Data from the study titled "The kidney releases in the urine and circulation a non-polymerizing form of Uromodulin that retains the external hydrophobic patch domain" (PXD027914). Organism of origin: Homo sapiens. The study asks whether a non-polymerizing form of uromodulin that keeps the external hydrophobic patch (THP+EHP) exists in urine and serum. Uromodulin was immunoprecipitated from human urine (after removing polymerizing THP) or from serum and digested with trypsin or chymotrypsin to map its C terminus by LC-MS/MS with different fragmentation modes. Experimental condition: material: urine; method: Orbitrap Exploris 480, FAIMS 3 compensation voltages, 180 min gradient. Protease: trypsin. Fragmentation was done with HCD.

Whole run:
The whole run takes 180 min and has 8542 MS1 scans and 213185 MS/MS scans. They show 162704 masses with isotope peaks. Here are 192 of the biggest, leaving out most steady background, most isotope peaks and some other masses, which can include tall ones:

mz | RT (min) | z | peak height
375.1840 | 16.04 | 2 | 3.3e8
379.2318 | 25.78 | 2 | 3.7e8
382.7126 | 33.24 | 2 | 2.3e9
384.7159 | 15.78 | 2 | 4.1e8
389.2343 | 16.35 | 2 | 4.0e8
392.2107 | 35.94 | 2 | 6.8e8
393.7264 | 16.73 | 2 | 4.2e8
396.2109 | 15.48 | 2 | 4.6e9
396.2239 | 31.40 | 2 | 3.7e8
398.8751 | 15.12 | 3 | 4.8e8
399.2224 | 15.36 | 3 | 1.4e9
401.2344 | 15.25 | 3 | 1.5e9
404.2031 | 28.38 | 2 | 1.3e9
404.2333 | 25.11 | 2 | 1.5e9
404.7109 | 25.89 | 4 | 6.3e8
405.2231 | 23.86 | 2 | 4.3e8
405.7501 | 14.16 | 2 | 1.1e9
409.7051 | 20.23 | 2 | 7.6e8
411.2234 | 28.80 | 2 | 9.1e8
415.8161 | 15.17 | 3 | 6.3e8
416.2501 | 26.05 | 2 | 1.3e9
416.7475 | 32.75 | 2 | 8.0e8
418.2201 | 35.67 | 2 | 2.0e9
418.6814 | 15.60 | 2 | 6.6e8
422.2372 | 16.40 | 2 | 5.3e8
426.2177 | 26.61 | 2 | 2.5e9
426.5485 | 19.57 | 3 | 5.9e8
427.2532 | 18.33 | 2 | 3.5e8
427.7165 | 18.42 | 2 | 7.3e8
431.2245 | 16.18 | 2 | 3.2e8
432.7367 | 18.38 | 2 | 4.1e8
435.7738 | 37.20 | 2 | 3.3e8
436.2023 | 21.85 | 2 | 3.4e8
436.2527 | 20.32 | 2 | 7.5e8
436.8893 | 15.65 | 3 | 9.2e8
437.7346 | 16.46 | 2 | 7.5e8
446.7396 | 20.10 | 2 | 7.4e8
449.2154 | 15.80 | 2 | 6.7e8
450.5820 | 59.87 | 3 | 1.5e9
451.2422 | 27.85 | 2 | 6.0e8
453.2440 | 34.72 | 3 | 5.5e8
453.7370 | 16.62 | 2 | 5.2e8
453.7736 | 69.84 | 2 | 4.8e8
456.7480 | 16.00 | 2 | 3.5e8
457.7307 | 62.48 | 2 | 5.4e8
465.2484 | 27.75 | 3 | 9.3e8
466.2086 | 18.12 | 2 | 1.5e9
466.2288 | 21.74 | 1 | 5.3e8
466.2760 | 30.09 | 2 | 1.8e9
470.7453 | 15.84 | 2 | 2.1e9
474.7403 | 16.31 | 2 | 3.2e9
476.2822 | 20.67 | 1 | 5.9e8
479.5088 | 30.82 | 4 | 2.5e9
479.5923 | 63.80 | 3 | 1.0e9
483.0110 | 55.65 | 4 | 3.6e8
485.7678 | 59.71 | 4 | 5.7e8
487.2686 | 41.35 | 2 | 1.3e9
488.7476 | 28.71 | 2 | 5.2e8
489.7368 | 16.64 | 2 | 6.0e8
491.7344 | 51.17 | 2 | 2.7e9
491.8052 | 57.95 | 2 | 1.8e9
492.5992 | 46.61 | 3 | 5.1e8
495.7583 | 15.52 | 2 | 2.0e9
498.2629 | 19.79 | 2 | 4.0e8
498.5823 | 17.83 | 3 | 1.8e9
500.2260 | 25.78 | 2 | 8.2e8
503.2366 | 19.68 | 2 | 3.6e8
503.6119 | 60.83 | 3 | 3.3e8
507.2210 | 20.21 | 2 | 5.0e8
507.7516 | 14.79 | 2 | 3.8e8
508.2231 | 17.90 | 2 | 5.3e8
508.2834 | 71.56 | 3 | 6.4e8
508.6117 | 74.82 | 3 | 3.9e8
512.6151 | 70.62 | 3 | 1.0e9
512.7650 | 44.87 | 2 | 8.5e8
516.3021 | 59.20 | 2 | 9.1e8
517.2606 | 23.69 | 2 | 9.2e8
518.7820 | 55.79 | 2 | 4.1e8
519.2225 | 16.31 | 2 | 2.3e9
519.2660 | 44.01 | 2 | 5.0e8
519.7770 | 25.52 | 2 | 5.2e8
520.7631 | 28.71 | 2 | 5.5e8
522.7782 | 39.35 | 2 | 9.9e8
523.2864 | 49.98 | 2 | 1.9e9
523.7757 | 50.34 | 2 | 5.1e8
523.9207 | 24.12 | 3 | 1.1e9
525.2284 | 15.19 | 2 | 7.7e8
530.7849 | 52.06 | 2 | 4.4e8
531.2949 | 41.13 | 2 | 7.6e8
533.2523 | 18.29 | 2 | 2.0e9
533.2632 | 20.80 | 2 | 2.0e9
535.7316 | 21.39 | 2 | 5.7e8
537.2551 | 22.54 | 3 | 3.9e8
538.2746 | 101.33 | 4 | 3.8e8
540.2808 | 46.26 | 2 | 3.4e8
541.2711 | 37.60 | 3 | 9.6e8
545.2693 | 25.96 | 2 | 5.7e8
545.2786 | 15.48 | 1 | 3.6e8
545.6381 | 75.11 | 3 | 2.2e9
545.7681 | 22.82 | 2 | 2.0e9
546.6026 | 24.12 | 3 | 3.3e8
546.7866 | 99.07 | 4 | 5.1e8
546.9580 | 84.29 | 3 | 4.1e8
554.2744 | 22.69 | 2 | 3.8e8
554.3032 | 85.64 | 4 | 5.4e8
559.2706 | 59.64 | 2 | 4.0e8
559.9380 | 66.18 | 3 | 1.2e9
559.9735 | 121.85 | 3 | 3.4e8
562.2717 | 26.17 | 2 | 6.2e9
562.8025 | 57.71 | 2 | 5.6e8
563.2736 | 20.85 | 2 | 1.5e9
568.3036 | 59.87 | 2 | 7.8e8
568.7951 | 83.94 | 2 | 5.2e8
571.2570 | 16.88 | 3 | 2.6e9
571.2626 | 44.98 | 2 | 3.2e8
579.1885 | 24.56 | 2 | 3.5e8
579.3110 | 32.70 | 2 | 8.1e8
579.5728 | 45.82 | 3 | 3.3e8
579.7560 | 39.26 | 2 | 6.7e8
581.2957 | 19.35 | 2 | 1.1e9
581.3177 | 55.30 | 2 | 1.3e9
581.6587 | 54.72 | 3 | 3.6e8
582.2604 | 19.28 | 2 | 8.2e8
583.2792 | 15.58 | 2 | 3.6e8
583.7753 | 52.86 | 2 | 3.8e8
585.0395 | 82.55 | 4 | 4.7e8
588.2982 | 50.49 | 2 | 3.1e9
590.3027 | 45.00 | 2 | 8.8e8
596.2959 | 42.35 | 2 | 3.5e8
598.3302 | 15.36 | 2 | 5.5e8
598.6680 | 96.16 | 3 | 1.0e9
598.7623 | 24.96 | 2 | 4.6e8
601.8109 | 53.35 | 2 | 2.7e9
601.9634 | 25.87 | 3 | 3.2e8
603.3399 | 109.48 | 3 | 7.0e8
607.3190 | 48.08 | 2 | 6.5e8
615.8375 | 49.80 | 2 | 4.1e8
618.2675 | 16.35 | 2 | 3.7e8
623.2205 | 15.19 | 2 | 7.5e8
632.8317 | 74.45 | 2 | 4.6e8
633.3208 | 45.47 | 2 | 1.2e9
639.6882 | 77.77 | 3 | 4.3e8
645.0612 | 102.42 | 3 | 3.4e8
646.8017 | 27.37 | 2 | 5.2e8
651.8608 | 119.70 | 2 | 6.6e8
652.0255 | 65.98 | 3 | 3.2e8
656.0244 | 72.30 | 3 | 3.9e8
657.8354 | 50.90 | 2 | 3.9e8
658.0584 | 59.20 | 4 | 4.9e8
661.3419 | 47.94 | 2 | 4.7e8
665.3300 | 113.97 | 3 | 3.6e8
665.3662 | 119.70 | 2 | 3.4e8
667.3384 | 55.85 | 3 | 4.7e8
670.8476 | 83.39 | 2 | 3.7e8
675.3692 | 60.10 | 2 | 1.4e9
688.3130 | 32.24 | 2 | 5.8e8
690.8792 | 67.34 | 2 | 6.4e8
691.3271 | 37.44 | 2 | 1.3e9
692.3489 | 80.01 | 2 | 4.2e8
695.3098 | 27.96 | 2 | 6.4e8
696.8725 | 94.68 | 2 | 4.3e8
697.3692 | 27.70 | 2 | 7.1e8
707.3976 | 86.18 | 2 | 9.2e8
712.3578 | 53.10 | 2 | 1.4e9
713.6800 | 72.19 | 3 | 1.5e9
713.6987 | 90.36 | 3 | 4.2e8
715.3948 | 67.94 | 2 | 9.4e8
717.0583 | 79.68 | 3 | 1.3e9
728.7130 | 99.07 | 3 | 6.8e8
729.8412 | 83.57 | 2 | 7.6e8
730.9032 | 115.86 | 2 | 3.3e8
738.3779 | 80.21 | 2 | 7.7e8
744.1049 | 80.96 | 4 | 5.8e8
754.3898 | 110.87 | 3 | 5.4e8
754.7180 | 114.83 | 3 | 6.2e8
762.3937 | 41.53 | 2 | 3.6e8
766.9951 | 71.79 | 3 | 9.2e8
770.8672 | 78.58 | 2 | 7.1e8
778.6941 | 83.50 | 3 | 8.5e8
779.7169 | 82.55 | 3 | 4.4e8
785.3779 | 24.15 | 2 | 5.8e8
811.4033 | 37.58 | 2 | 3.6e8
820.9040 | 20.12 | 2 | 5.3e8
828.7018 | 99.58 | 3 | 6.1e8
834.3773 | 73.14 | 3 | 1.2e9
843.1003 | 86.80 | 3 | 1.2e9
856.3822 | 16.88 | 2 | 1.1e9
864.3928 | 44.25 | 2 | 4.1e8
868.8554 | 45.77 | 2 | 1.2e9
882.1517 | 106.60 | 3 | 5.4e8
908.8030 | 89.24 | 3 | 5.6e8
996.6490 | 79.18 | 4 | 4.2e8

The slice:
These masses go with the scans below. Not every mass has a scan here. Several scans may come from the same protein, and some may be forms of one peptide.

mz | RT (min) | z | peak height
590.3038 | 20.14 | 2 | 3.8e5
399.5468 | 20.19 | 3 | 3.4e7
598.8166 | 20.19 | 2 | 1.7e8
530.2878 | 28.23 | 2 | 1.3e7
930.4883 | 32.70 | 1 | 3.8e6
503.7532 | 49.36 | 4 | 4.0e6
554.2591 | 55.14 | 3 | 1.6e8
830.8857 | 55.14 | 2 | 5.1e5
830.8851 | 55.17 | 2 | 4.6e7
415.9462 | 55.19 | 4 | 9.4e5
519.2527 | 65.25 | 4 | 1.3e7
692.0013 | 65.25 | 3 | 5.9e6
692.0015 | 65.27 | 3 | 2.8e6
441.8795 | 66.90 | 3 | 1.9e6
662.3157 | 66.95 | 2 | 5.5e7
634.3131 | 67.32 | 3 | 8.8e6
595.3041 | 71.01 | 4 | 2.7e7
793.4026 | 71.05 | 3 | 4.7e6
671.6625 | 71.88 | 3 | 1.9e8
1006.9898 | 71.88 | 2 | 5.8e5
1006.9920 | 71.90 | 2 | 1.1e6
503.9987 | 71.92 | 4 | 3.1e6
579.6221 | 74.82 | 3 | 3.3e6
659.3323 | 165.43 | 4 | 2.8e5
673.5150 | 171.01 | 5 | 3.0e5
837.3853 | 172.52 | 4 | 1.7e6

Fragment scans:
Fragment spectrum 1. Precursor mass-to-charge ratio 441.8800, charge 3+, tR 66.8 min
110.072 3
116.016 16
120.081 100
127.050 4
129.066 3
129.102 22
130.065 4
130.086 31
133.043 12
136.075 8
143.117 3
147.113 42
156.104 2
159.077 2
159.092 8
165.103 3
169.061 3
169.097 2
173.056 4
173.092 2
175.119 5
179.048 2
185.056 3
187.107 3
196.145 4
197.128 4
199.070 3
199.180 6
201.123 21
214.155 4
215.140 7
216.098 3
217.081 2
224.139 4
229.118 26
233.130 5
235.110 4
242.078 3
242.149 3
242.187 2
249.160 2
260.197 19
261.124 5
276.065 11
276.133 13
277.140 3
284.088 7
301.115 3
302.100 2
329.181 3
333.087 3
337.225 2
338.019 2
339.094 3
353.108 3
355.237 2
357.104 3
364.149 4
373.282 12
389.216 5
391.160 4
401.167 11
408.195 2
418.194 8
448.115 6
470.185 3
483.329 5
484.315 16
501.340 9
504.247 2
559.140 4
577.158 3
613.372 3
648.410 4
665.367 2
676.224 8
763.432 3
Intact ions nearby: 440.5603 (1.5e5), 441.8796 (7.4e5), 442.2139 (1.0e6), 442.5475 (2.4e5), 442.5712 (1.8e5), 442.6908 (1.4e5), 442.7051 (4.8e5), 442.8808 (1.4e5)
Peak annotations: 120.081: imm F | 129.102: y1-18 | 130.086: y1-17 | 133.043: imm C(cam) | 147.113: y1 | 173.056: internal GD | 201.123: a2 | 214.155: internal QL-28 | 229.118: b2 | 242.149: internal QL | 242.187: y2-18 | 260.197: y2 | 276.065: internal DC[+57.0215] | 276.133: internal FQ | 284.088: internal EGD-18 | 302.100: internal EGD | 333.087: internal GDC[+57.0215] | 355.237: internal QLL | 373.282: y3 | 389.216: internal FQL | 391.160: internal DFQ | 401.167: b4 | 448.115: internal GDC[+57.0215]D | 483.329: y4-18 | 484.315: y4-17 | 501.340: y4 | 504.247: internal DFQL | 648.410: y5 | 676.224: b6 | 763.432: y6
Interpretation: VEGDC[+57.0215]DFQLLK, 99%
From: Alpha-2-HS-glycoprotein (AHSG, P02765)

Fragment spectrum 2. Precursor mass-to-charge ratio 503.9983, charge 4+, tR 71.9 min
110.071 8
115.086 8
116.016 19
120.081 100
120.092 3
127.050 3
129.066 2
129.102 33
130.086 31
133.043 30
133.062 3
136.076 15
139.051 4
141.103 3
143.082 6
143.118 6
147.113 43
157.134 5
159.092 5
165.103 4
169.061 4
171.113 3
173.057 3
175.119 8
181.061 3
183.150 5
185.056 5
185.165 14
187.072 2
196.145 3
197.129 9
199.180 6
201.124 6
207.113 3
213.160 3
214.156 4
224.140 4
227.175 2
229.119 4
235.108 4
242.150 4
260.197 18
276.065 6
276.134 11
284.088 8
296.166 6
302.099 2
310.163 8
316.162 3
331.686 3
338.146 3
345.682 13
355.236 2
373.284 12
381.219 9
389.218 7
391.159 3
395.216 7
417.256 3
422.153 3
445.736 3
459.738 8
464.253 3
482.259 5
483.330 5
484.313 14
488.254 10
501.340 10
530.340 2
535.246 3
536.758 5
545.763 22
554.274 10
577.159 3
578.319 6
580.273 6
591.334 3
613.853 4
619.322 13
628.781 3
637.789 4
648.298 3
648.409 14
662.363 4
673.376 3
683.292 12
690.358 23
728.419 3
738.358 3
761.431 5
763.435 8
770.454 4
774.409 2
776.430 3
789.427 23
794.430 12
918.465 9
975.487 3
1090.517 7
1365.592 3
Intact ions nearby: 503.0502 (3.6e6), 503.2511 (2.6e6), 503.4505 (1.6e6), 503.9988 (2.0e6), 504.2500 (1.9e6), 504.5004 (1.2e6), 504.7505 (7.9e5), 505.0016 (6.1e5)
Compared with scan 1, the neutral mass is about 689.35 Da heavier. Recurring here: that scan's y1, y2, y3, y4, y5 and y6. Shifted by that mass: that scan's b2 to 918.465 (b8 here), b4 to 1090.517 (b10 here).
Peak annotations: 110.071: imm H | 120.081: imm F | 129.102: y1-18 | 130.086: y1-17 | 133.043: imm C(cam) | 143.118: internal AV-28 | 147.113: y1 | 169.061: internal EG-18 | 171.113: internal AV | 173.057: internal GD | 187.072: internal EG | 197.129: a2 | 199.180: internal LL-28 | 201.124: internal VE-28 | 207.113: b5^3+ | 214.156: internal QL-28 | 227.175: internal LL | 229.119: internal VE | 242.150: internal QL | 260.197: y2 | 276.065: internal DC[+57.0215] | 276.134: internal FQ | 284.088: internal EGD-18 | 302.099: internal EGD | 310.163: b5^2+ | 338.146: internal EHA | 345.682: b6^2+ | 355.236: internal QLL | 373.284: y3 | 389.218: internal FQL | 391.159: internal DFQ | 395.216: b7^2+ | 459.738: b8^2+ | 464.253: b4-18 | 482.259: b4 | 483.330: y4-18 | 484.313: y4-17 | 488.254: b9^2+ | 501.340: y4 | 536.758: b10-18^2+ | 545.763: b10^2+ | 619.322: b5 | 648.409: y5 | 662.363: a6 | 683.292: b12^2+ | 690.358: b6 | 761.431: a7 | 763.435: y6 | 789.427: b7 | 918.465: b8 | 975.487: b9 | 1090.517: b10
Interpretation: [-17.0265]-QLKEHAVEGDC[+57.0215]DFQLLK, 99%
From: Alpha-2-HS-glycoprotein (AHSG, P02765)

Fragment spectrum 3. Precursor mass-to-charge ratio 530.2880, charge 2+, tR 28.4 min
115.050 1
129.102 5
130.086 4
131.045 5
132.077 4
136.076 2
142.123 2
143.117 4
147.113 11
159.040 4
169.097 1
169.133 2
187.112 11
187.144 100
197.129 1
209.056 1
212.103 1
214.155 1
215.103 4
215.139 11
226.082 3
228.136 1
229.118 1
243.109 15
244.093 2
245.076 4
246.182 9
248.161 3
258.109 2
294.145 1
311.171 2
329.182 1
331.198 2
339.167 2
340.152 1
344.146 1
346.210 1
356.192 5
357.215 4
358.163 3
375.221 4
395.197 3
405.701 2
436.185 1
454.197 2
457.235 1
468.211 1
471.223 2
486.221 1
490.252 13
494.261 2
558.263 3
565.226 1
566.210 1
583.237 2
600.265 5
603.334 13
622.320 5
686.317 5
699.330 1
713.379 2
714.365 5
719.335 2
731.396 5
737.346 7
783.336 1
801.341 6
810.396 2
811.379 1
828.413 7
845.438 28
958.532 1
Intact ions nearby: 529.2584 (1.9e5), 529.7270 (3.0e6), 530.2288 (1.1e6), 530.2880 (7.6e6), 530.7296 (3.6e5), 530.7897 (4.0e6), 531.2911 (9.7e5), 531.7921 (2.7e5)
Peak annotations: 129.102: y1-18 | 130.086: y1-17 | 147.113: y1 | 187.144: a2 | 197.129: b2-18 | 215.139: b2 | 228.136: internal LN | 229.118: internal ID | 243.109: internal NQ | 245.076: internal DE | 246.182: y2 | 311.171: b3-18 | 329.182: b3 | 340.152: internal IDE-18 | 344.146: internal DEV | 356.192: internal LNQ | 357.215: y3-18 | 358.163: internal IDE | 375.221: y3 | 457.235: b4 | 471.223: internal NQID | 486.221: internal QIDE | 490.252: y4 | 603.334: y5 | 713.379: y6-18 | 714.365: y6-17 | 731.396: y6 | 828.413: y7-17 | 845.438: y7 | 958.532: y8
Interpretation: TLNQIDEVK, 99%
From: Alpha-2-HS-glycoprotein (AHSG, P02765)

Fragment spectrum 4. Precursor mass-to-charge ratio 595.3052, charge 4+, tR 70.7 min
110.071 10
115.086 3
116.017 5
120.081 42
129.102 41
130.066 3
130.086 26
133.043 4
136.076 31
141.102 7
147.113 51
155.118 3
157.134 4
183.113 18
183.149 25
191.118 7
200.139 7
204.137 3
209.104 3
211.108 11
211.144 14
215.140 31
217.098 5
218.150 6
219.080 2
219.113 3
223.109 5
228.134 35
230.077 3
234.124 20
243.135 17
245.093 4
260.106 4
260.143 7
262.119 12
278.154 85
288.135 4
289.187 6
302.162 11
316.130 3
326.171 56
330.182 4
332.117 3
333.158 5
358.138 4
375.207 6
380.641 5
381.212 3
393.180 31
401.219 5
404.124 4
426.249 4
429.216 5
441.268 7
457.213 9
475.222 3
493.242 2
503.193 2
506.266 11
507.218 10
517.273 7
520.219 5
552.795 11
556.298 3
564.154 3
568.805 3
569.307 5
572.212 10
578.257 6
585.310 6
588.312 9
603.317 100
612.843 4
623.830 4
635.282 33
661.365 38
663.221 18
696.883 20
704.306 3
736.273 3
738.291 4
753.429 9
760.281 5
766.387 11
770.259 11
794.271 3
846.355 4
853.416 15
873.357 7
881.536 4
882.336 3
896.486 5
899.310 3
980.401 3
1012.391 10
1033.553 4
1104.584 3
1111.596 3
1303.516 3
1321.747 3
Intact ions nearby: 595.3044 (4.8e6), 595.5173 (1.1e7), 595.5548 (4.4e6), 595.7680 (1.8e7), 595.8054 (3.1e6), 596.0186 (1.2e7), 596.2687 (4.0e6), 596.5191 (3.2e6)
Peak annotations: 110.071: imm H | 129.102: y1-18 | 130.086: y1-17 | 133.043: imm C(cam) | 147.113: y1 | 200.139: y2-18 | 218.150: y2 | 260.106: b2 | 289.187: y3 | 426.249: y4 | 441.268: y8^2+ | 503.193: b4 | 556.298: y10^2+ | 612.843: y11^2+ | 661.365: y12^2+ | 663.221: b5 | 696.883: y13^2+ | 753.429: y14^2+ | 760.281: b6 | 873.357: b7 | 881.536: y8 | 1111.596: y10 | 1321.747: y12
Interpretation: VC[+57.0215]QDC[+57.0215]PLLAPLN[+0.9840]DTRVVHAAK, 95%
From: Alpha-2-HS-glycoprotein (AHSG, P02765)

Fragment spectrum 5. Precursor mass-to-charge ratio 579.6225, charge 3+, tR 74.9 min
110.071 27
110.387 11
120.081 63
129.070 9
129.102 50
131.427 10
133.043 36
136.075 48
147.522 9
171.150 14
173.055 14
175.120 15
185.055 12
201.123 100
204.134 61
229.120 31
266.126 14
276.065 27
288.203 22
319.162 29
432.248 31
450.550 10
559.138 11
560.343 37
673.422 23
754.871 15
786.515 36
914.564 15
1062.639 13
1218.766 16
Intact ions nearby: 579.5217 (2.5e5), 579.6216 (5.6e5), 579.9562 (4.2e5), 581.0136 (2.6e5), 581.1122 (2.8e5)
Compared with scan 1, the neutral mass is about 413.23 Da heavier. Shared peaks include that scan's b2. Moved by the same mass: that scan's y1 to 560.343 (y5 here), y2 to 673.422 (y6 here), y3 to 786.515 (y7 here), y4 to 914.564 (y8 here).
Peak annotations: 120.081: imm F | 129.102: y1-18 | 133.043: imm C(cam) | 173.055: internal GD | 201.123: a2 | 204.134: y2 | 229.120: b2 | 276.065: internal DC[+57.0215] | 319.162: y3 | 432.248: y4 | 560.343: y5 | 673.422: y6 | 754.871: y13^2+ | 786.515: y7 | 914.564: y8
Interpretation: VEGDC[+57.0215]DFQLLKLDGK, 99%
From: Alpha-2-HS-glycoprotein (AHSG, P02765)

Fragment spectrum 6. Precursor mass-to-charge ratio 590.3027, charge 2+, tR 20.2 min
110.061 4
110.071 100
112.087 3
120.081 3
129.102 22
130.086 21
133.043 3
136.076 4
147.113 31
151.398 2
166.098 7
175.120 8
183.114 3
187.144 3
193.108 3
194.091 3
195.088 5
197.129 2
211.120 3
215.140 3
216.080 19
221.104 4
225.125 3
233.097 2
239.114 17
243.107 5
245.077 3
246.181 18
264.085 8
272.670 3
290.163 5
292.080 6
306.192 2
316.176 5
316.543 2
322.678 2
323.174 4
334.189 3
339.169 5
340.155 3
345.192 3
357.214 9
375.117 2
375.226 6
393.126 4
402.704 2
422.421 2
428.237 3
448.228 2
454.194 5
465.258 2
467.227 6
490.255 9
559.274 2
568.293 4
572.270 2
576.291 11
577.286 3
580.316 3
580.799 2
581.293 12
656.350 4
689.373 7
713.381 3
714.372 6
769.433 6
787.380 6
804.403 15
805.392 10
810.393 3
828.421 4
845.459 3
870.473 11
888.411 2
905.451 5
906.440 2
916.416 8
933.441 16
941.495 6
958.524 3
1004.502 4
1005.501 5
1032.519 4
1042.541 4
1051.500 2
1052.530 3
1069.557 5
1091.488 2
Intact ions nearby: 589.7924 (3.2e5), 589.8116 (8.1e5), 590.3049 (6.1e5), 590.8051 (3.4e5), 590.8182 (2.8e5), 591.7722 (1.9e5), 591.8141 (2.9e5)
Peak annotations: 110.071: imm H | 129.102: y1-18 | 130.086: y1-17 | 147.113: y1 | 187.144: internal TL-28 | 197.129: internal TL-18 | 211.120: a2 | 215.140: internal TL | 221.104: b2-18 | 239.114: b2 | 245.077: internal DE | 246.181: y2 | 334.189: b3-18 | 339.169: internal LN[-17.0265]Q | 357.214: y3-18 | 375.226: y3 | 454.194: internal N[-17.0265]QID | 490.255: y4 | 581.293: parent-18^2+ | 713.381: y6-18 | 714.372: y6-17 | 787.380: b7-18 | 805.392: b7 | 810.393: y7-18 | 828.421: y7 | 916.416: b8-18 | 941.495: y8 | 1042.541: y9
Interpretation: HTLN[-17.0265]QIDEVK, 40%; HTLNQ[-17.0265]IDEVK, 30%
Positional isomers that this scan does not fully resolve.
From: Alpha-2-HS-glycoprotein (AHSG, P02765), if the peptide is right

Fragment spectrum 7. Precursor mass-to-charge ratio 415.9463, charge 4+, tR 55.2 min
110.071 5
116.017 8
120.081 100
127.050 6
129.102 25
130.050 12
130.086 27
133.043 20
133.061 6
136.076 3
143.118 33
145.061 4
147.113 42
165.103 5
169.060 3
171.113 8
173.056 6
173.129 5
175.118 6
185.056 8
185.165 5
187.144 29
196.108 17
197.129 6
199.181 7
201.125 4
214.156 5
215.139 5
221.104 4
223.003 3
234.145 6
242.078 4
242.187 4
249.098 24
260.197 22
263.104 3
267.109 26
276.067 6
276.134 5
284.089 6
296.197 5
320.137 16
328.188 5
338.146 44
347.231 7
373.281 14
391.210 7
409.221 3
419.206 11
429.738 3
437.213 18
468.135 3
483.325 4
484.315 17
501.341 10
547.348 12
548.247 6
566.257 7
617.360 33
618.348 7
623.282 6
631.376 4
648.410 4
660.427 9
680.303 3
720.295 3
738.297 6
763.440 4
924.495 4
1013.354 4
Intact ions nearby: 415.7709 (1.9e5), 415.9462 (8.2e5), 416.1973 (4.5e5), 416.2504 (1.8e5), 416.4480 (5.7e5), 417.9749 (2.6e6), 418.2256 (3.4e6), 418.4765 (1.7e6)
Compared with scan 1, the neutral mass is about 337.14 Da heavier. Shared peaks include that scan's y1, y2, y3, y4, y5 and y6. Shifted by that mass: scan 1's b2 to 566.257 (b5 here), b4 to 738.297 (b7 here), b6 to 1013.354 (b9 here).
Peak annotations: 110.071: imm H | 120.081: imm F | 129.102: y1-18 | 130.086: y1-17 | 133.043: imm C(cam) | 143.118: internal AV-28 | 145.061: internal GD-28 | 147.113: y1 | 171.113: internal AV | 173.056: internal GD | 187.144: y3^2+ | 242.187: y2-18 | 249.098: b2-18 | 260.197: y2 | 263.104: internal DF | 267.109: b2 | 276.067: internal DC[+57.0215] | 276.134: internal FQ | 320.137: b3-18 | 338.146: b3 | 373.281: y3 | 409.221: a4 | 419.206: b4-18 | 437.213: b4 | 484.315: y4-17 | 501.341: y4 | 548.247: b5-18 | 566.257: b5 | 623.282: b6 | 631.376: y5-17 | 648.410: y5 | 720.295: b7-18 | 738.297: b7 | 763.440: y6 | 1013.354: b9
Interpretation: EHAVEGDC[+57.0215]DFQLLK, 99%
From: Alpha-2-HS-glycoprotein (AHSG, P02765)

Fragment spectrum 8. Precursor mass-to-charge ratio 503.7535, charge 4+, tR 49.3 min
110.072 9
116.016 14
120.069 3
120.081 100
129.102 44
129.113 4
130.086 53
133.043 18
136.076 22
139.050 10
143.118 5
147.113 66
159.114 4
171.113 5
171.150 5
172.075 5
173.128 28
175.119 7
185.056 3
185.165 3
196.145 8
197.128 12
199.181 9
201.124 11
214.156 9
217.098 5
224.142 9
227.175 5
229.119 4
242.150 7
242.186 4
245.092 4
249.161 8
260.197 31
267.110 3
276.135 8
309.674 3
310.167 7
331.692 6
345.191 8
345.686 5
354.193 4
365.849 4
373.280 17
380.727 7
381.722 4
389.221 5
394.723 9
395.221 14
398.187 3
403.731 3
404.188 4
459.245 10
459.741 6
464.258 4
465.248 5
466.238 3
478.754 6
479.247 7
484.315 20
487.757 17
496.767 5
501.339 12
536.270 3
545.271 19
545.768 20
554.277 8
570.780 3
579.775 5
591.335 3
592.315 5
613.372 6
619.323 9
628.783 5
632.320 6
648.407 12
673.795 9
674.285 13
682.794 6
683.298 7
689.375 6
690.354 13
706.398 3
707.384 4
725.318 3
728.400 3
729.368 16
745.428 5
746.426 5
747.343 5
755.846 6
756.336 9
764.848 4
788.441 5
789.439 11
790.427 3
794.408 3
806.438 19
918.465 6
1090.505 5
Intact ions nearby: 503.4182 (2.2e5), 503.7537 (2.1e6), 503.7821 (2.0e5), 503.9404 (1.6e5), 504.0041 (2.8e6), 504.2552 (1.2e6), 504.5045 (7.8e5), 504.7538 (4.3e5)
Peak annotations: none made
Interpretation: unidentified

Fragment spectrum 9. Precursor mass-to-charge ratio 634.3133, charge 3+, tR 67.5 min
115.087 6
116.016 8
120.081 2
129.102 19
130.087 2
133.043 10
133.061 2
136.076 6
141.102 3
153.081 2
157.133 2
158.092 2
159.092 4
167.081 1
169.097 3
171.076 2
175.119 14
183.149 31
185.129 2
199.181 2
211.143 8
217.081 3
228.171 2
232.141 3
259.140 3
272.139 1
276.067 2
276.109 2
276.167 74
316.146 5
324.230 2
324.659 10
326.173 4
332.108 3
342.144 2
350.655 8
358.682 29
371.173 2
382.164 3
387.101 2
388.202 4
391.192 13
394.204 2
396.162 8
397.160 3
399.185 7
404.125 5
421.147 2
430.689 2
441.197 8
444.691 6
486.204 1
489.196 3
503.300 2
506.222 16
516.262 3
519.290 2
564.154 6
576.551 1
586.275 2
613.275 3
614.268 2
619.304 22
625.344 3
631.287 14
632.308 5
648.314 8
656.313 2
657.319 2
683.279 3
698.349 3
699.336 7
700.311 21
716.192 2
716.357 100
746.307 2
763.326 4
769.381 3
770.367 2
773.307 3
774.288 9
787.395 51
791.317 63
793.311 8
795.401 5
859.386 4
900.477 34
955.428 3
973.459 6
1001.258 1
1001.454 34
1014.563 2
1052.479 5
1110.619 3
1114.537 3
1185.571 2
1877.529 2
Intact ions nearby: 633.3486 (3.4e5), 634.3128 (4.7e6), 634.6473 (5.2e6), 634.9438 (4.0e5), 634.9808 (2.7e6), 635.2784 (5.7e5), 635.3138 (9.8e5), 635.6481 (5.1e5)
Peak annotations: 133.043: imm C(cam) | 141.102: internal AP-28 | 157.133: internal LA-28 | 158.092: y1-17 | 169.097: internal AP | 175.119: y1 | 185.129: internal LA | 211.143: b2-17 | 217.081: internal DT | 228.171: b2 | 259.140: y2-17 | 276.067: internal DC[+57.0215] | 276.167: y2 | 316.146: b5^2+ | 324.230: internal PLL | 326.173: internal PLN[+0.9840] | 332.108: internal N[+0.9840]DT | 358.682: y6^2+ | 371.173: b3-17 | 388.202: b3 | 391.192: y3 | 394.204: y7^2+ | 396.162: b6^2+ | 404.125: internal C[+57.0215]QD | 441.197: internal PLN[+0.9840]D | 444.691: b7^2+ | 486.204: internal DC[+57.0215]PL | 489.196: y4-17 | 506.222: y4 | 516.262: b4 | 564.154: internal C[+57.0215]QDC[+57.0215] | 613.275: b5-18 | 619.304: y5 | 631.287: b5 | 699.336: y6-17 | 716.357: y6 | 763.326: a6 | 769.381: y7-18 | 770.367: y7-17 | 773.307: b6-18 | 774.288: b6-17 | 787.395: y7 | 791.317: b6 | 900.477: y8 | 973.459: a8 | 1001.454: b8 | 1110.619: y10 | 1114.537: b9 | 1185.571: b10
Interpretation: KVC[+57.0215]QDC[+57.0215]PLLAPLN[+0.9840]DTR, 99%
From: Alpha-2-HS-glycoprotein (AHSG, P02765)

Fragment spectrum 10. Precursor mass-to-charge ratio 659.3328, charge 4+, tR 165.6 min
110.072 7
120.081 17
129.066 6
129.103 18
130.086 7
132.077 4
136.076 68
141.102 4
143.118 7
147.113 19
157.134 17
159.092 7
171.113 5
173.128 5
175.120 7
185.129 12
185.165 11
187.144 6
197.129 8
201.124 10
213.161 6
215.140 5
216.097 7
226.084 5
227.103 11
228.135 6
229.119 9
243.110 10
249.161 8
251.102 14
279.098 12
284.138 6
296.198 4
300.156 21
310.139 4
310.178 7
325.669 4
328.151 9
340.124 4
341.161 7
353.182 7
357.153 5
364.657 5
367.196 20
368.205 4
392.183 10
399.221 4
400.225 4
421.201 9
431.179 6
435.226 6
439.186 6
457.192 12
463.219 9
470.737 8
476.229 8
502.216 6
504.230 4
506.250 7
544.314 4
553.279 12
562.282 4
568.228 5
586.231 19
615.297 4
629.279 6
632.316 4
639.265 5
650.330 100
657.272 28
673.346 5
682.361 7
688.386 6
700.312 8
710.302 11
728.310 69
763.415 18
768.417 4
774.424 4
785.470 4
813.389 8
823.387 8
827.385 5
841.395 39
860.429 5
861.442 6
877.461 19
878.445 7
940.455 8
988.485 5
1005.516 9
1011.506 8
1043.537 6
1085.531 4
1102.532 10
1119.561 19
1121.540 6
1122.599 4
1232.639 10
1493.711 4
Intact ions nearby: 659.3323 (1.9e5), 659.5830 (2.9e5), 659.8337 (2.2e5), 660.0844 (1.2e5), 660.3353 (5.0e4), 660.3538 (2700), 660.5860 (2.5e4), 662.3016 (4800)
Peak annotations: 129.103: y1-18 | 130.086: y1-17 | 136.076: imm Y | 143.118: internal VA-28 | 147.113: y1 | 157.134: internal AL-28 | 159.092: imm W | 171.113: internal VA | 185.129: internal AL | 185.165: internal LV-28 | 201.124: internal ID-28 | 213.161: internal LV | 227.103: b2 | 228.135: internal IN | 229.119: internal ID | 243.110: internal NQ | 251.102: internal DY-28 | 279.098: internal DY | 284.138: internal PW | 300.156: a3 | 310.139: b3-18 | 310.178: y2 | 325.669: y5^2+ | 328.151: b3 | 341.161: internal PWG | 357.153: internal NQN | 367.196: y3 | 392.183: internal IDY | 399.221: internal VAID | 431.179: internal TEEA | 439.186: b4-18 | 457.192: b4 | 463.219: internal AIDY | 553.279: y4 | 568.228: b5-18 | 586.231: b5 | 629.279: a6 | 639.265: b6-18 | 650.330: y5 | 657.272: b6 | 700.312: a7 | 710.302: b7-18 | 728.310: b7 | 763.415: y6 | 823.387: b8-18 | 841.395: b8 | 860.429: y7-17 | 877.461: y7 | 940.455: b9 | 988.485: y8-17 | 1005.516: y8 | 1011.506: b10 | 1102.532: y9-17 | 1119.561: y9 | 1232.639: y10 | 1493.711: y12-17
Interpretation: PETEEAALVAIDYINQNLPWGYK, 99%
From: Alpha-2-HS-glycoprotein (AHSG, P02765)

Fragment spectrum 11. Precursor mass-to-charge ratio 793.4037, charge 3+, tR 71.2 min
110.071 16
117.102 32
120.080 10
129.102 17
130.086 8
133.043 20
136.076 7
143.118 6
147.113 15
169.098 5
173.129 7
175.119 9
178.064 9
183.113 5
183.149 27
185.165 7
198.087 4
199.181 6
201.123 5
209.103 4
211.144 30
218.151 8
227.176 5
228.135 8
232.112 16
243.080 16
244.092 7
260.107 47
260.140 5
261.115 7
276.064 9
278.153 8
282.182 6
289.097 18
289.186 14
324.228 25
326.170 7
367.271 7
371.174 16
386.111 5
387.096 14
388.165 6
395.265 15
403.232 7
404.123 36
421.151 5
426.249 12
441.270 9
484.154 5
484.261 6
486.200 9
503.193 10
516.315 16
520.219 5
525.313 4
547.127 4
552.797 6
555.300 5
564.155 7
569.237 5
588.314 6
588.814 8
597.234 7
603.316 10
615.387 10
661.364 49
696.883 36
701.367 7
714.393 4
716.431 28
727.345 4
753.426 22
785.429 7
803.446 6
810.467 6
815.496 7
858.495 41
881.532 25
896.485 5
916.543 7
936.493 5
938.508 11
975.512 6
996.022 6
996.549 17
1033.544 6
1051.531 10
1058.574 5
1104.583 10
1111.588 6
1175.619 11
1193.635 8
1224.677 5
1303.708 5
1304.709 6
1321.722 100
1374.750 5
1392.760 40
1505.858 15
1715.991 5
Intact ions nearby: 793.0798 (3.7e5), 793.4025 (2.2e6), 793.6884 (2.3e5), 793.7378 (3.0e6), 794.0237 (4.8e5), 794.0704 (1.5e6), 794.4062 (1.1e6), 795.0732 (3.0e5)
Same neutral mass as scan 4, at another charge. Shared peaks include that scan's y4, y8, y8^2+, y10, y12, y12^2+, y13^2+ and y14^2+.
Peak annotations: 110.071: imm H | 129.102: y1-18 | 130.086: y1-17 | 133.043: imm C(cam) | 147.113: y1 | 169.098: internal AP | 183.149: internal PL-28 | 199.181: internal LL-28 | 201.123: y2-17 | 209.103: internal HA | 211.144: internal PL | 218.151: y2 | 227.176: internal LL | 232.112: a2 | 244.092: internal QD | 260.107: b2 | 276.064: internal DC[+57.0215] | 282.182: internal LAP | 289.097: internal C[+57.0215]Q | 289.186: y3 | 324.228: internal PLL | 326.170: internal PLN[+0.9840] | 371.174: internal C[+57.0215]PL | 388.165: b3 | 395.265: internal PLLA | 404.123: internal C[+57.0215]QD | 426.249: y4 | 441.270: y8^2+ | 484.261: internal C[+57.0215]PLL | 486.200: internal DC[+57.0215]PL | 503.193: b4 | 525.313: y5 | 564.155: internal C[+57.0215]QDC[+57.0215] | 661.364: y12^2+ | 696.883: y13^2+ | 753.426: y14^2+ | 858.495: y16^2+ | 881.532: y8 | 938.508: y17^2+ | 996.022: y18^2+ | 996.549: y9 | 1051.531: y19-17^2+ | 1111.588: y10 | 1224.677: y11 | 1303.708: y12-18 | 1304.709: y12-17 | 1321.722: y12 | 1374.750: y13-18 | 1392.760: y13 | 1505.858: y14 | 1715.991: y16
Interpretation: VC[+57.0215]QDC[+57.0215]PLLAPLN[+0.9840]DTRVVHAAK, 99%
From: Alpha-2-HS-glycoprotein (AHSG, P02765)

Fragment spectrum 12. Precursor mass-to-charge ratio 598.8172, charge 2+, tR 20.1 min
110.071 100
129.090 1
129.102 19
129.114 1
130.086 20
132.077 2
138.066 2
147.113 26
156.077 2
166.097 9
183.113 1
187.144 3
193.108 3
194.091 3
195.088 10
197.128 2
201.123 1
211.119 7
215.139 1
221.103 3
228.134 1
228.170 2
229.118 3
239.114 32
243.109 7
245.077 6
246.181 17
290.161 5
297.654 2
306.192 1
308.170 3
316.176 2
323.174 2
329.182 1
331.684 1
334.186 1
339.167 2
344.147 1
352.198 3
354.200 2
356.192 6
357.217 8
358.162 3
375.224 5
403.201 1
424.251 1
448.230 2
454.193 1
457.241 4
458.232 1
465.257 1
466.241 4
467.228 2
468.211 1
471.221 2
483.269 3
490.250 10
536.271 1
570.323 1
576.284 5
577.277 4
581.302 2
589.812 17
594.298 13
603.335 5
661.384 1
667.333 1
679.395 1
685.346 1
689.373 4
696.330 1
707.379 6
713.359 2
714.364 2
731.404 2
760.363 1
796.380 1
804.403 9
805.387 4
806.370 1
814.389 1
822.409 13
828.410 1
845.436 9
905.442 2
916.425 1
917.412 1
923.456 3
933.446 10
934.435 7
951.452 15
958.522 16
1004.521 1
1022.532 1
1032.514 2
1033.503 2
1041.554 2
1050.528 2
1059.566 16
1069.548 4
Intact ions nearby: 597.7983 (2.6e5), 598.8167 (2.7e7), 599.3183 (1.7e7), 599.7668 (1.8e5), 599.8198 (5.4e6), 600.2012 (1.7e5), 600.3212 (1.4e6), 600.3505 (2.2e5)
Compared with scan 3, this peptide measures about 137.06 Da heavier. Recurring here: that scan's y1, y2, y3, y4, y5, y7 and y8. Shifted by that mass: that scan's b2 to 352.198 (b3 here), b3 to 466.241 (b4 here), b4 to 594.298 (b5 here).
Peak annotations: 110.071: imm H | 129.102: y1-18 | 130.086: y1-17 | 147.113: y1 | 187.144: internal TL-28 | 197.128: internal TL-18 | 201.123: internal ID-28 | 211.119: a2 | 215.139: internal TL | 221.103: b2-18 | 228.134: internal LN | 228.170: y2-18 | 229.118: internal ID | 239.114: b2 | 243.109: internal NQ | 245.077: internal DE | 246.181: y2 | 297.654: b5^2+ | 329.182: internal TLN | 334.186: b3-18 | 344.147: internal DEV | 352.198: b3 | 354.200: b6^2+ | 356.192: internal LNQ | 357.217: y3-18 | 358.162: internal IDE | 375.224: y3 | 448.230: b4-18 | 457.241: internal TLNQ | 466.241: b4 | 467.228: b8-18^2+ | 471.221: internal NQID | 490.250: y4 | 576.284: b5-18 | 577.277: b5-17 | 589.812: parent-18^2+ | 594.298: b5 | 603.335: y5 | 689.373: b6-18 | 707.379: b6 | 714.364: y6-17 | 804.403: b7-18 | 805.387: b7-17 | 822.409: b7 | 828.410: y7-17 | 845.436: y7 | 923.456: a8 | 933.446: b8-18 | 934.435: b8-17 | 951.452: b8 | 958.522: y8 | 1022.532: a9 | 1032.514: b9-18 | 1033.503: b9-17 | 1041.554: y9-18 | 1050.528: b9 | 1059.566: y9
Interpretation: HTLNQIDEVK, 99%
From: Alpha-2-HS-glycoprotein (AHSG, P02765)

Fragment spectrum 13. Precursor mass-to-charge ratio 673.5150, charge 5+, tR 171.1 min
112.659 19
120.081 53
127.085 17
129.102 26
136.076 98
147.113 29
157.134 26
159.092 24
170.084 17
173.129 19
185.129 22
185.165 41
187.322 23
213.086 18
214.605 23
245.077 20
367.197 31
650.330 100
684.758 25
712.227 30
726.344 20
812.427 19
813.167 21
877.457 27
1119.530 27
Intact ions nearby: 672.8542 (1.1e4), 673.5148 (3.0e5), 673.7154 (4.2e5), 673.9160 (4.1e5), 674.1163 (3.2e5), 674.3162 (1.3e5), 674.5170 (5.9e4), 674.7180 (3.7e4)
Compared with scan 10, the neutral mass is about 729.24 Da heavier. Shared peaks include that scan's y1, y3, y5 and y7.
Peak annotations: 129.102: y1-18 | 136.076: imm Y | 147.113: y1 | 157.134: internal AL-28 | 159.092: imm W | 185.129: internal AL | 213.086: internal DP | 367.197: y3 | 650.330: y5 | 877.457: y7
Interpretation: QPNC[+57.0215]DDPETEEAALVAIDYINQNLPWGYK, 60%
From: Alpha-2-HS-glycoprotein (AHSG, P02765), if the peptide is right

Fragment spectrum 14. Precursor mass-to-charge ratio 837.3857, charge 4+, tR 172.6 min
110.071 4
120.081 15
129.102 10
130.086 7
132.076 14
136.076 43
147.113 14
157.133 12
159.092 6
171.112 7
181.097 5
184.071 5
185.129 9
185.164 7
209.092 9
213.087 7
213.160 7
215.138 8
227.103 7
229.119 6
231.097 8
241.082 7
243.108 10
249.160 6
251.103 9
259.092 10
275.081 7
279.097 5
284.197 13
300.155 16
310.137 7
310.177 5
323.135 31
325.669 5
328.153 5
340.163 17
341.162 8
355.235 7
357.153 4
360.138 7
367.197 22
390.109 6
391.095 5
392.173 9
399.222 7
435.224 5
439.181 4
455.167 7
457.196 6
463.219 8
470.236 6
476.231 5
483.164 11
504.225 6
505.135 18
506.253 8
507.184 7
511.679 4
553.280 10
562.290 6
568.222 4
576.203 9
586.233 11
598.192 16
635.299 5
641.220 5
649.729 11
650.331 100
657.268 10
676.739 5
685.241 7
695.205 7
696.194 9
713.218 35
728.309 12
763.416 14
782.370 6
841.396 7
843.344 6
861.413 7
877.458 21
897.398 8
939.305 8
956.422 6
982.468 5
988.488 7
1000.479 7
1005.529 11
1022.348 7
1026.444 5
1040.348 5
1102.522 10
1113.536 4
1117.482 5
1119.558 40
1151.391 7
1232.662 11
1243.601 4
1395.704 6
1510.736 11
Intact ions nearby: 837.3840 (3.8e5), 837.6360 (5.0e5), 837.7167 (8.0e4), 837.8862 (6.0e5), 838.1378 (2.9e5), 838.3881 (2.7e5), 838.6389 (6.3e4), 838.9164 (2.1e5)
Relative to scan 10, this peptide measures about 712.21 Da heavier. Shared peaks include scan 10's y2, y3, y4, y5, y5^2+, y6, y7 and y9. Moved by the same mass: scan 10's b2 to 939.305 (b8 here).
Peak annotations: 129.102: y1-18 | 130.086: y1-17 | 136.076: imm Y | 147.113: y1 | 157.133: internal AL-28 | 159.092: imm W | 171.112: internal VA | 181.097: a2 | 185.129: internal AL | 185.164: internal LV-28 | 209.092: b2 | 213.087: internal DP | 213.160: internal LV | 227.103: internal PE | 229.119: internal ID | 231.097: internal ET | 241.082: internal EE-18 | 243.108: internal NQ | 251.103: internal DY-28 | 259.092: internal EE | 275.081: internal NC[+57.0215] | 279.097: internal DY | 284.197: internal ALV | 300.155: internal AID | 310.137: internal PET-18 | 310.177: y2 | 323.135: b3 | 325.669: y5^2+ | 328.153: internal PET | 341.162: internal PWG | 355.235: internal AALV | 357.153: internal NQN | 360.138: internal ETE | 367.197: y3 | 390.109: internal NC[+57.0215]D | 391.095: internal C[+57.0215]DD | 399.222: internal VAID | 455.167: a4 | 457.196: internal PETE | 463.219: internal AIDY | 470.236: internal INQN | 483.164: b4 | 504.225: internal PWGY | 505.135: internal NC[+57.0215]DD | 553.280: y4 | 586.233: internal PETEE | 598.192: b5 | 650.331: y5 | 695.205: b6-18 | 696.194: b6-17 | 713.218: b6 | 763.416: y6 | 877.458: y7 | 939.305: b8 | 988.488: y8-17 | 1022.348: b9-18 | 1102.522: y9-17 | 1119.558: y9 | 1151.391: b10-18 | 1395.704: y11 | 1510.736: y12
Interpretation: [-17.0265]-QPNC[+57.0215]DDPETEEAALVAIDYINQNLPWGYK, 99%
From: Alpha-2-HS-glycoprotein (AHSG, P02765)

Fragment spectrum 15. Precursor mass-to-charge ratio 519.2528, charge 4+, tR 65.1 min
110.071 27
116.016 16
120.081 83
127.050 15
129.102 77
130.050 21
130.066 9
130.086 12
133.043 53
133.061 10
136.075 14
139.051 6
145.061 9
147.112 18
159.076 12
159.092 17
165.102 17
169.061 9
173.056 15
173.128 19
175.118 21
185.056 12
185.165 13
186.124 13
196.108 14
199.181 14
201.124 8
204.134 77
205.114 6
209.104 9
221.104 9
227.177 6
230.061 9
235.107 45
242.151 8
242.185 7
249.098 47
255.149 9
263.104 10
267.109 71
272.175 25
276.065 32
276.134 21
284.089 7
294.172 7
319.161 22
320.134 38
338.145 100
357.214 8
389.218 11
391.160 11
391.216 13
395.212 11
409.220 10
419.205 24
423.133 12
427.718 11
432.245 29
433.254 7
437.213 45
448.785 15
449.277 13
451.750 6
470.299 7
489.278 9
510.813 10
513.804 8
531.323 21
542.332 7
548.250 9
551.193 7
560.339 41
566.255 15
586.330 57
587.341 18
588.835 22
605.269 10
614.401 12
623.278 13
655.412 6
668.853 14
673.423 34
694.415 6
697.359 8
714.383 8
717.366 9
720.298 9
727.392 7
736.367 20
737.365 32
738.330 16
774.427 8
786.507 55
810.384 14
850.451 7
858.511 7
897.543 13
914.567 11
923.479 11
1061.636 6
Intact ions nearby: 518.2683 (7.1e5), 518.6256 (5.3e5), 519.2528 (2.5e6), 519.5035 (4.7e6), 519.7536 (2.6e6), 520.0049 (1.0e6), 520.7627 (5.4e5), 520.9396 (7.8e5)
Compared with scan 5, this peptide measures about 337.14 Da heavier. The peaks in common include that scan's y2, y3, y4, y5, y6, y7 and y8. Moved by the same mass: that scan's b2 to 566.255 (b5 here).
Peak annotations: 110.071: imm H | 120.081: imm F | 129.102: y1-18 | 130.086: y1-17 | 133.043: imm C(cam) | 145.061: internal GD-28 | 147.112: y1 | 173.056: internal GD | 186.124: y2-18 | 199.181: internal LL-28 | 204.134: y2 | 209.104: internal HA | 227.177: internal LL | 235.107: internal DF-28 | 242.151: internal QL | 242.185: internal LK | 249.098: b2-18 | 263.104: internal DF | 267.109: b2 | 276.065: internal DC[+57.0215] | 276.134: internal FQ | 319.161: y3 | 320.134: b3-18 | 338.145: b3 | 357.214: internal KLD | 389.218: internal FQL | 391.160: internal DFQ | 409.220: a4 | 419.205: b4-18 | 423.133: internal C[+57.0215]DF | 432.245: y4 | 437.213: b4 | 448.785: y8-18^2+ | 449.277: y8-17^2+ | 470.299: internal LKLD | 531.323: y9^2+ | 542.332: y5-18 | 548.250: b14^3+ | 551.193: internal C[+57.0215]DFQ | 560.339: y5 | 566.255: b5 | 588.835: y10^2+ | 605.269: b6-18 | 623.278: b6 | 655.412: y6-18 | 668.853: y11^2+ | 673.423: y6 | 720.298: b7-18 | 786.507: y7 | 810.384: y14-18^2+ | 897.543: y8-17 | 914.567: y8 | 1061.636: y9
Interpretation: EHAVEGDC[+57.0215]DFQLLKLDGK, 99%
From: Alpha-2-HS-glycoprotein (AHSG, P02765)

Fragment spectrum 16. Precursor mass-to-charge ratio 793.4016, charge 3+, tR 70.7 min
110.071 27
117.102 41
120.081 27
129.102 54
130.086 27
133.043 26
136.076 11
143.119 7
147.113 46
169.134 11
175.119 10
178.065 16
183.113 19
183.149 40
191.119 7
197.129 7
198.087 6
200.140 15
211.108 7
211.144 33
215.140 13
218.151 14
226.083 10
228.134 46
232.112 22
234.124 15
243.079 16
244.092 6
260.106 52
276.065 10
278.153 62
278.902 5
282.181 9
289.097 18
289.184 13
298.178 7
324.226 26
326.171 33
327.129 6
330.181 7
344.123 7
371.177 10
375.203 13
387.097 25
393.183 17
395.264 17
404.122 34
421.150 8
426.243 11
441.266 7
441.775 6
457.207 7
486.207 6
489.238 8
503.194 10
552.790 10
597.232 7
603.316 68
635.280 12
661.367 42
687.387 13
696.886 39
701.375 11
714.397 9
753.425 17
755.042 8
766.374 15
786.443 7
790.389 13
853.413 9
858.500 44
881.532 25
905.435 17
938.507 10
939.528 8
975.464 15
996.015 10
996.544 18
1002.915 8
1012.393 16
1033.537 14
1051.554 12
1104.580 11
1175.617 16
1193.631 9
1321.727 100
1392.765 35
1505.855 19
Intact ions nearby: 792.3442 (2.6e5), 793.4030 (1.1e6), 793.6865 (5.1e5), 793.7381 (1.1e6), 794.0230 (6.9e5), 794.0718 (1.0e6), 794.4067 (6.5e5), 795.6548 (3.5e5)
The same precursor as scan 11. Shared peaks include that scan's y12^2+, y13, y13^2+, y14, y14^2+, y16^2+, y17^2+ and y18^2+.
Peak annotations: 110.071: imm H | 129.102: y1-18 | 130.086: y1-17 | 133.043: imm C(cam) | 147.113: y1 | 200.140: y2-18 | 218.151: y2 | 232.112: a2 | 260.106: b2 | 282.181: internal LAP | 289.184: y3 | 324.226: internal PLL | 326.171: internal PLN[+0.9840] | 371.177: internal C[+57.0215]PL | 395.264: internal PLLA | 404.122: internal C[+57.0215]QD | 426.243: y4 | 441.266: y8^2+ | 503.194: b4 | 661.367: y12^2+ | 696.886: y13^2+ | 753.425: y14^2+ | 858.500: y16^2+ | 881.532: y8 | 938.507: y17^2+ | 996.015: y18^2+ | 996.544: y9 | 1051.554: y19-17^2+ | 1321.727: y12 | 1392.765: y13 | 1505.855: y14
Interpretation: VC[+57.0215]QDC[+57.0215]PLLAPLN[+0.9840]DTRVVHAAK, 95%
From: Alpha-2-HS-glycoprotein (AHSG, P02765)

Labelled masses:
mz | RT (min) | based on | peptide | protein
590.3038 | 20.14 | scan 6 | HTLN[-17.0265]QIDEVK (only a guess) | AHSG, if the peptide is right
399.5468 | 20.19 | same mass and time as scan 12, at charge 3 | HTLNQIDEVK | AHSG
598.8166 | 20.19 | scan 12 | HTLNQIDEVK | AHSG
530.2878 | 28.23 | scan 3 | TLNQIDEVK | AHSG
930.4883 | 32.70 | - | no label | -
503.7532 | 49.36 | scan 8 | no label | -
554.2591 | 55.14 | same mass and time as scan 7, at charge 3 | EHAVEGDC[+57.0215]DFQLLK | AHSG
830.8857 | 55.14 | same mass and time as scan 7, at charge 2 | EHAVEGDC[+57.0215]DFQLLK | AHSG
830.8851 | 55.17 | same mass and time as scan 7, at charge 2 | EHAVEGDC[+57.0215]DFQLLK | AHSG
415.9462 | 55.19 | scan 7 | EHAVEGDC[+57.0215]DFQLLK | AHSG
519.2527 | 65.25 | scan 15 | EHAVEGDC[+57.0215]DFQLLKLDGK | AHSG
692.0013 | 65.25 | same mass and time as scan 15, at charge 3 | EHAVEGDC[+57.0215]DFQLLKLDGK | AHSG
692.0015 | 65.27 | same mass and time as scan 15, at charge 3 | EHAVEGDC[+57.0215]DFQLLKLDGK | AHSG
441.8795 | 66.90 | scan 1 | VEGDC[+57.0215]DFQLLK | AHSG
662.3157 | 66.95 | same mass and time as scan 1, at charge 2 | VEGDC[+57.0215]DFQLLK | AHSG
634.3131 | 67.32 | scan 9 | KVC[+57.0215]QDC[+57.0215]PLLAPLN[+0.9840]DTR | AHSG
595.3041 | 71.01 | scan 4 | VC[+57.0215]QDC[+57.0215]PLLAPLN[+0.9840]DTRVVHAAK | AHSG
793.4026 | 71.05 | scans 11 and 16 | VC[+57.0215]QDC[+57.0215]PLLAPLN[+0.9840]DTRVVHAAK | AHSG
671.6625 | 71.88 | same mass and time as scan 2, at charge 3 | [-17.0265]-QLKEHAVEGDC[+57.0215]DFQLLK | AHSG
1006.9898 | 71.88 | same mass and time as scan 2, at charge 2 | [-17.0265]-QLKEHAVEGDC[+57.0215]DFQLLK | AHSG
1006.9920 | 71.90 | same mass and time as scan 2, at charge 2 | [-17.0265]-QLKEHAVEGDC[+57.0215]DFQLLK | AHSG
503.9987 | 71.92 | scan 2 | [-17.0265]-QLKEHAVEGDC[+57.0215]DFQLLK | AHSG
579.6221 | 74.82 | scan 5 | VEGDC[+57.0215]DFQLLKLDGK | AHSG
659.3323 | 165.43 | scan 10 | PETEEAALVAIDYINQNLPWGYK | AHSG
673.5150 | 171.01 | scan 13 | QPNC[+57.0215]DDPETEEAALVAIDYINQNLPWGYK (uncertain) | AHSG, if the peptide is right
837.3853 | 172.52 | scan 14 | [-17.0265]-QPNC[+57.0215]DDPETEEAALVAIDYINQNLPWGYK | AHSG

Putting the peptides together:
- Scans 1, 2, 3, 4, 5, 7, 9, 10, 11, 12, 14, 15 and 16: 11 peptides of Alpha-2-HS-glycoprotein (AHSG, P02765). These scans cover residues 29-67, 104-124 and 144-165 of its 367 residues. Scans 6 and 13 may belong here too.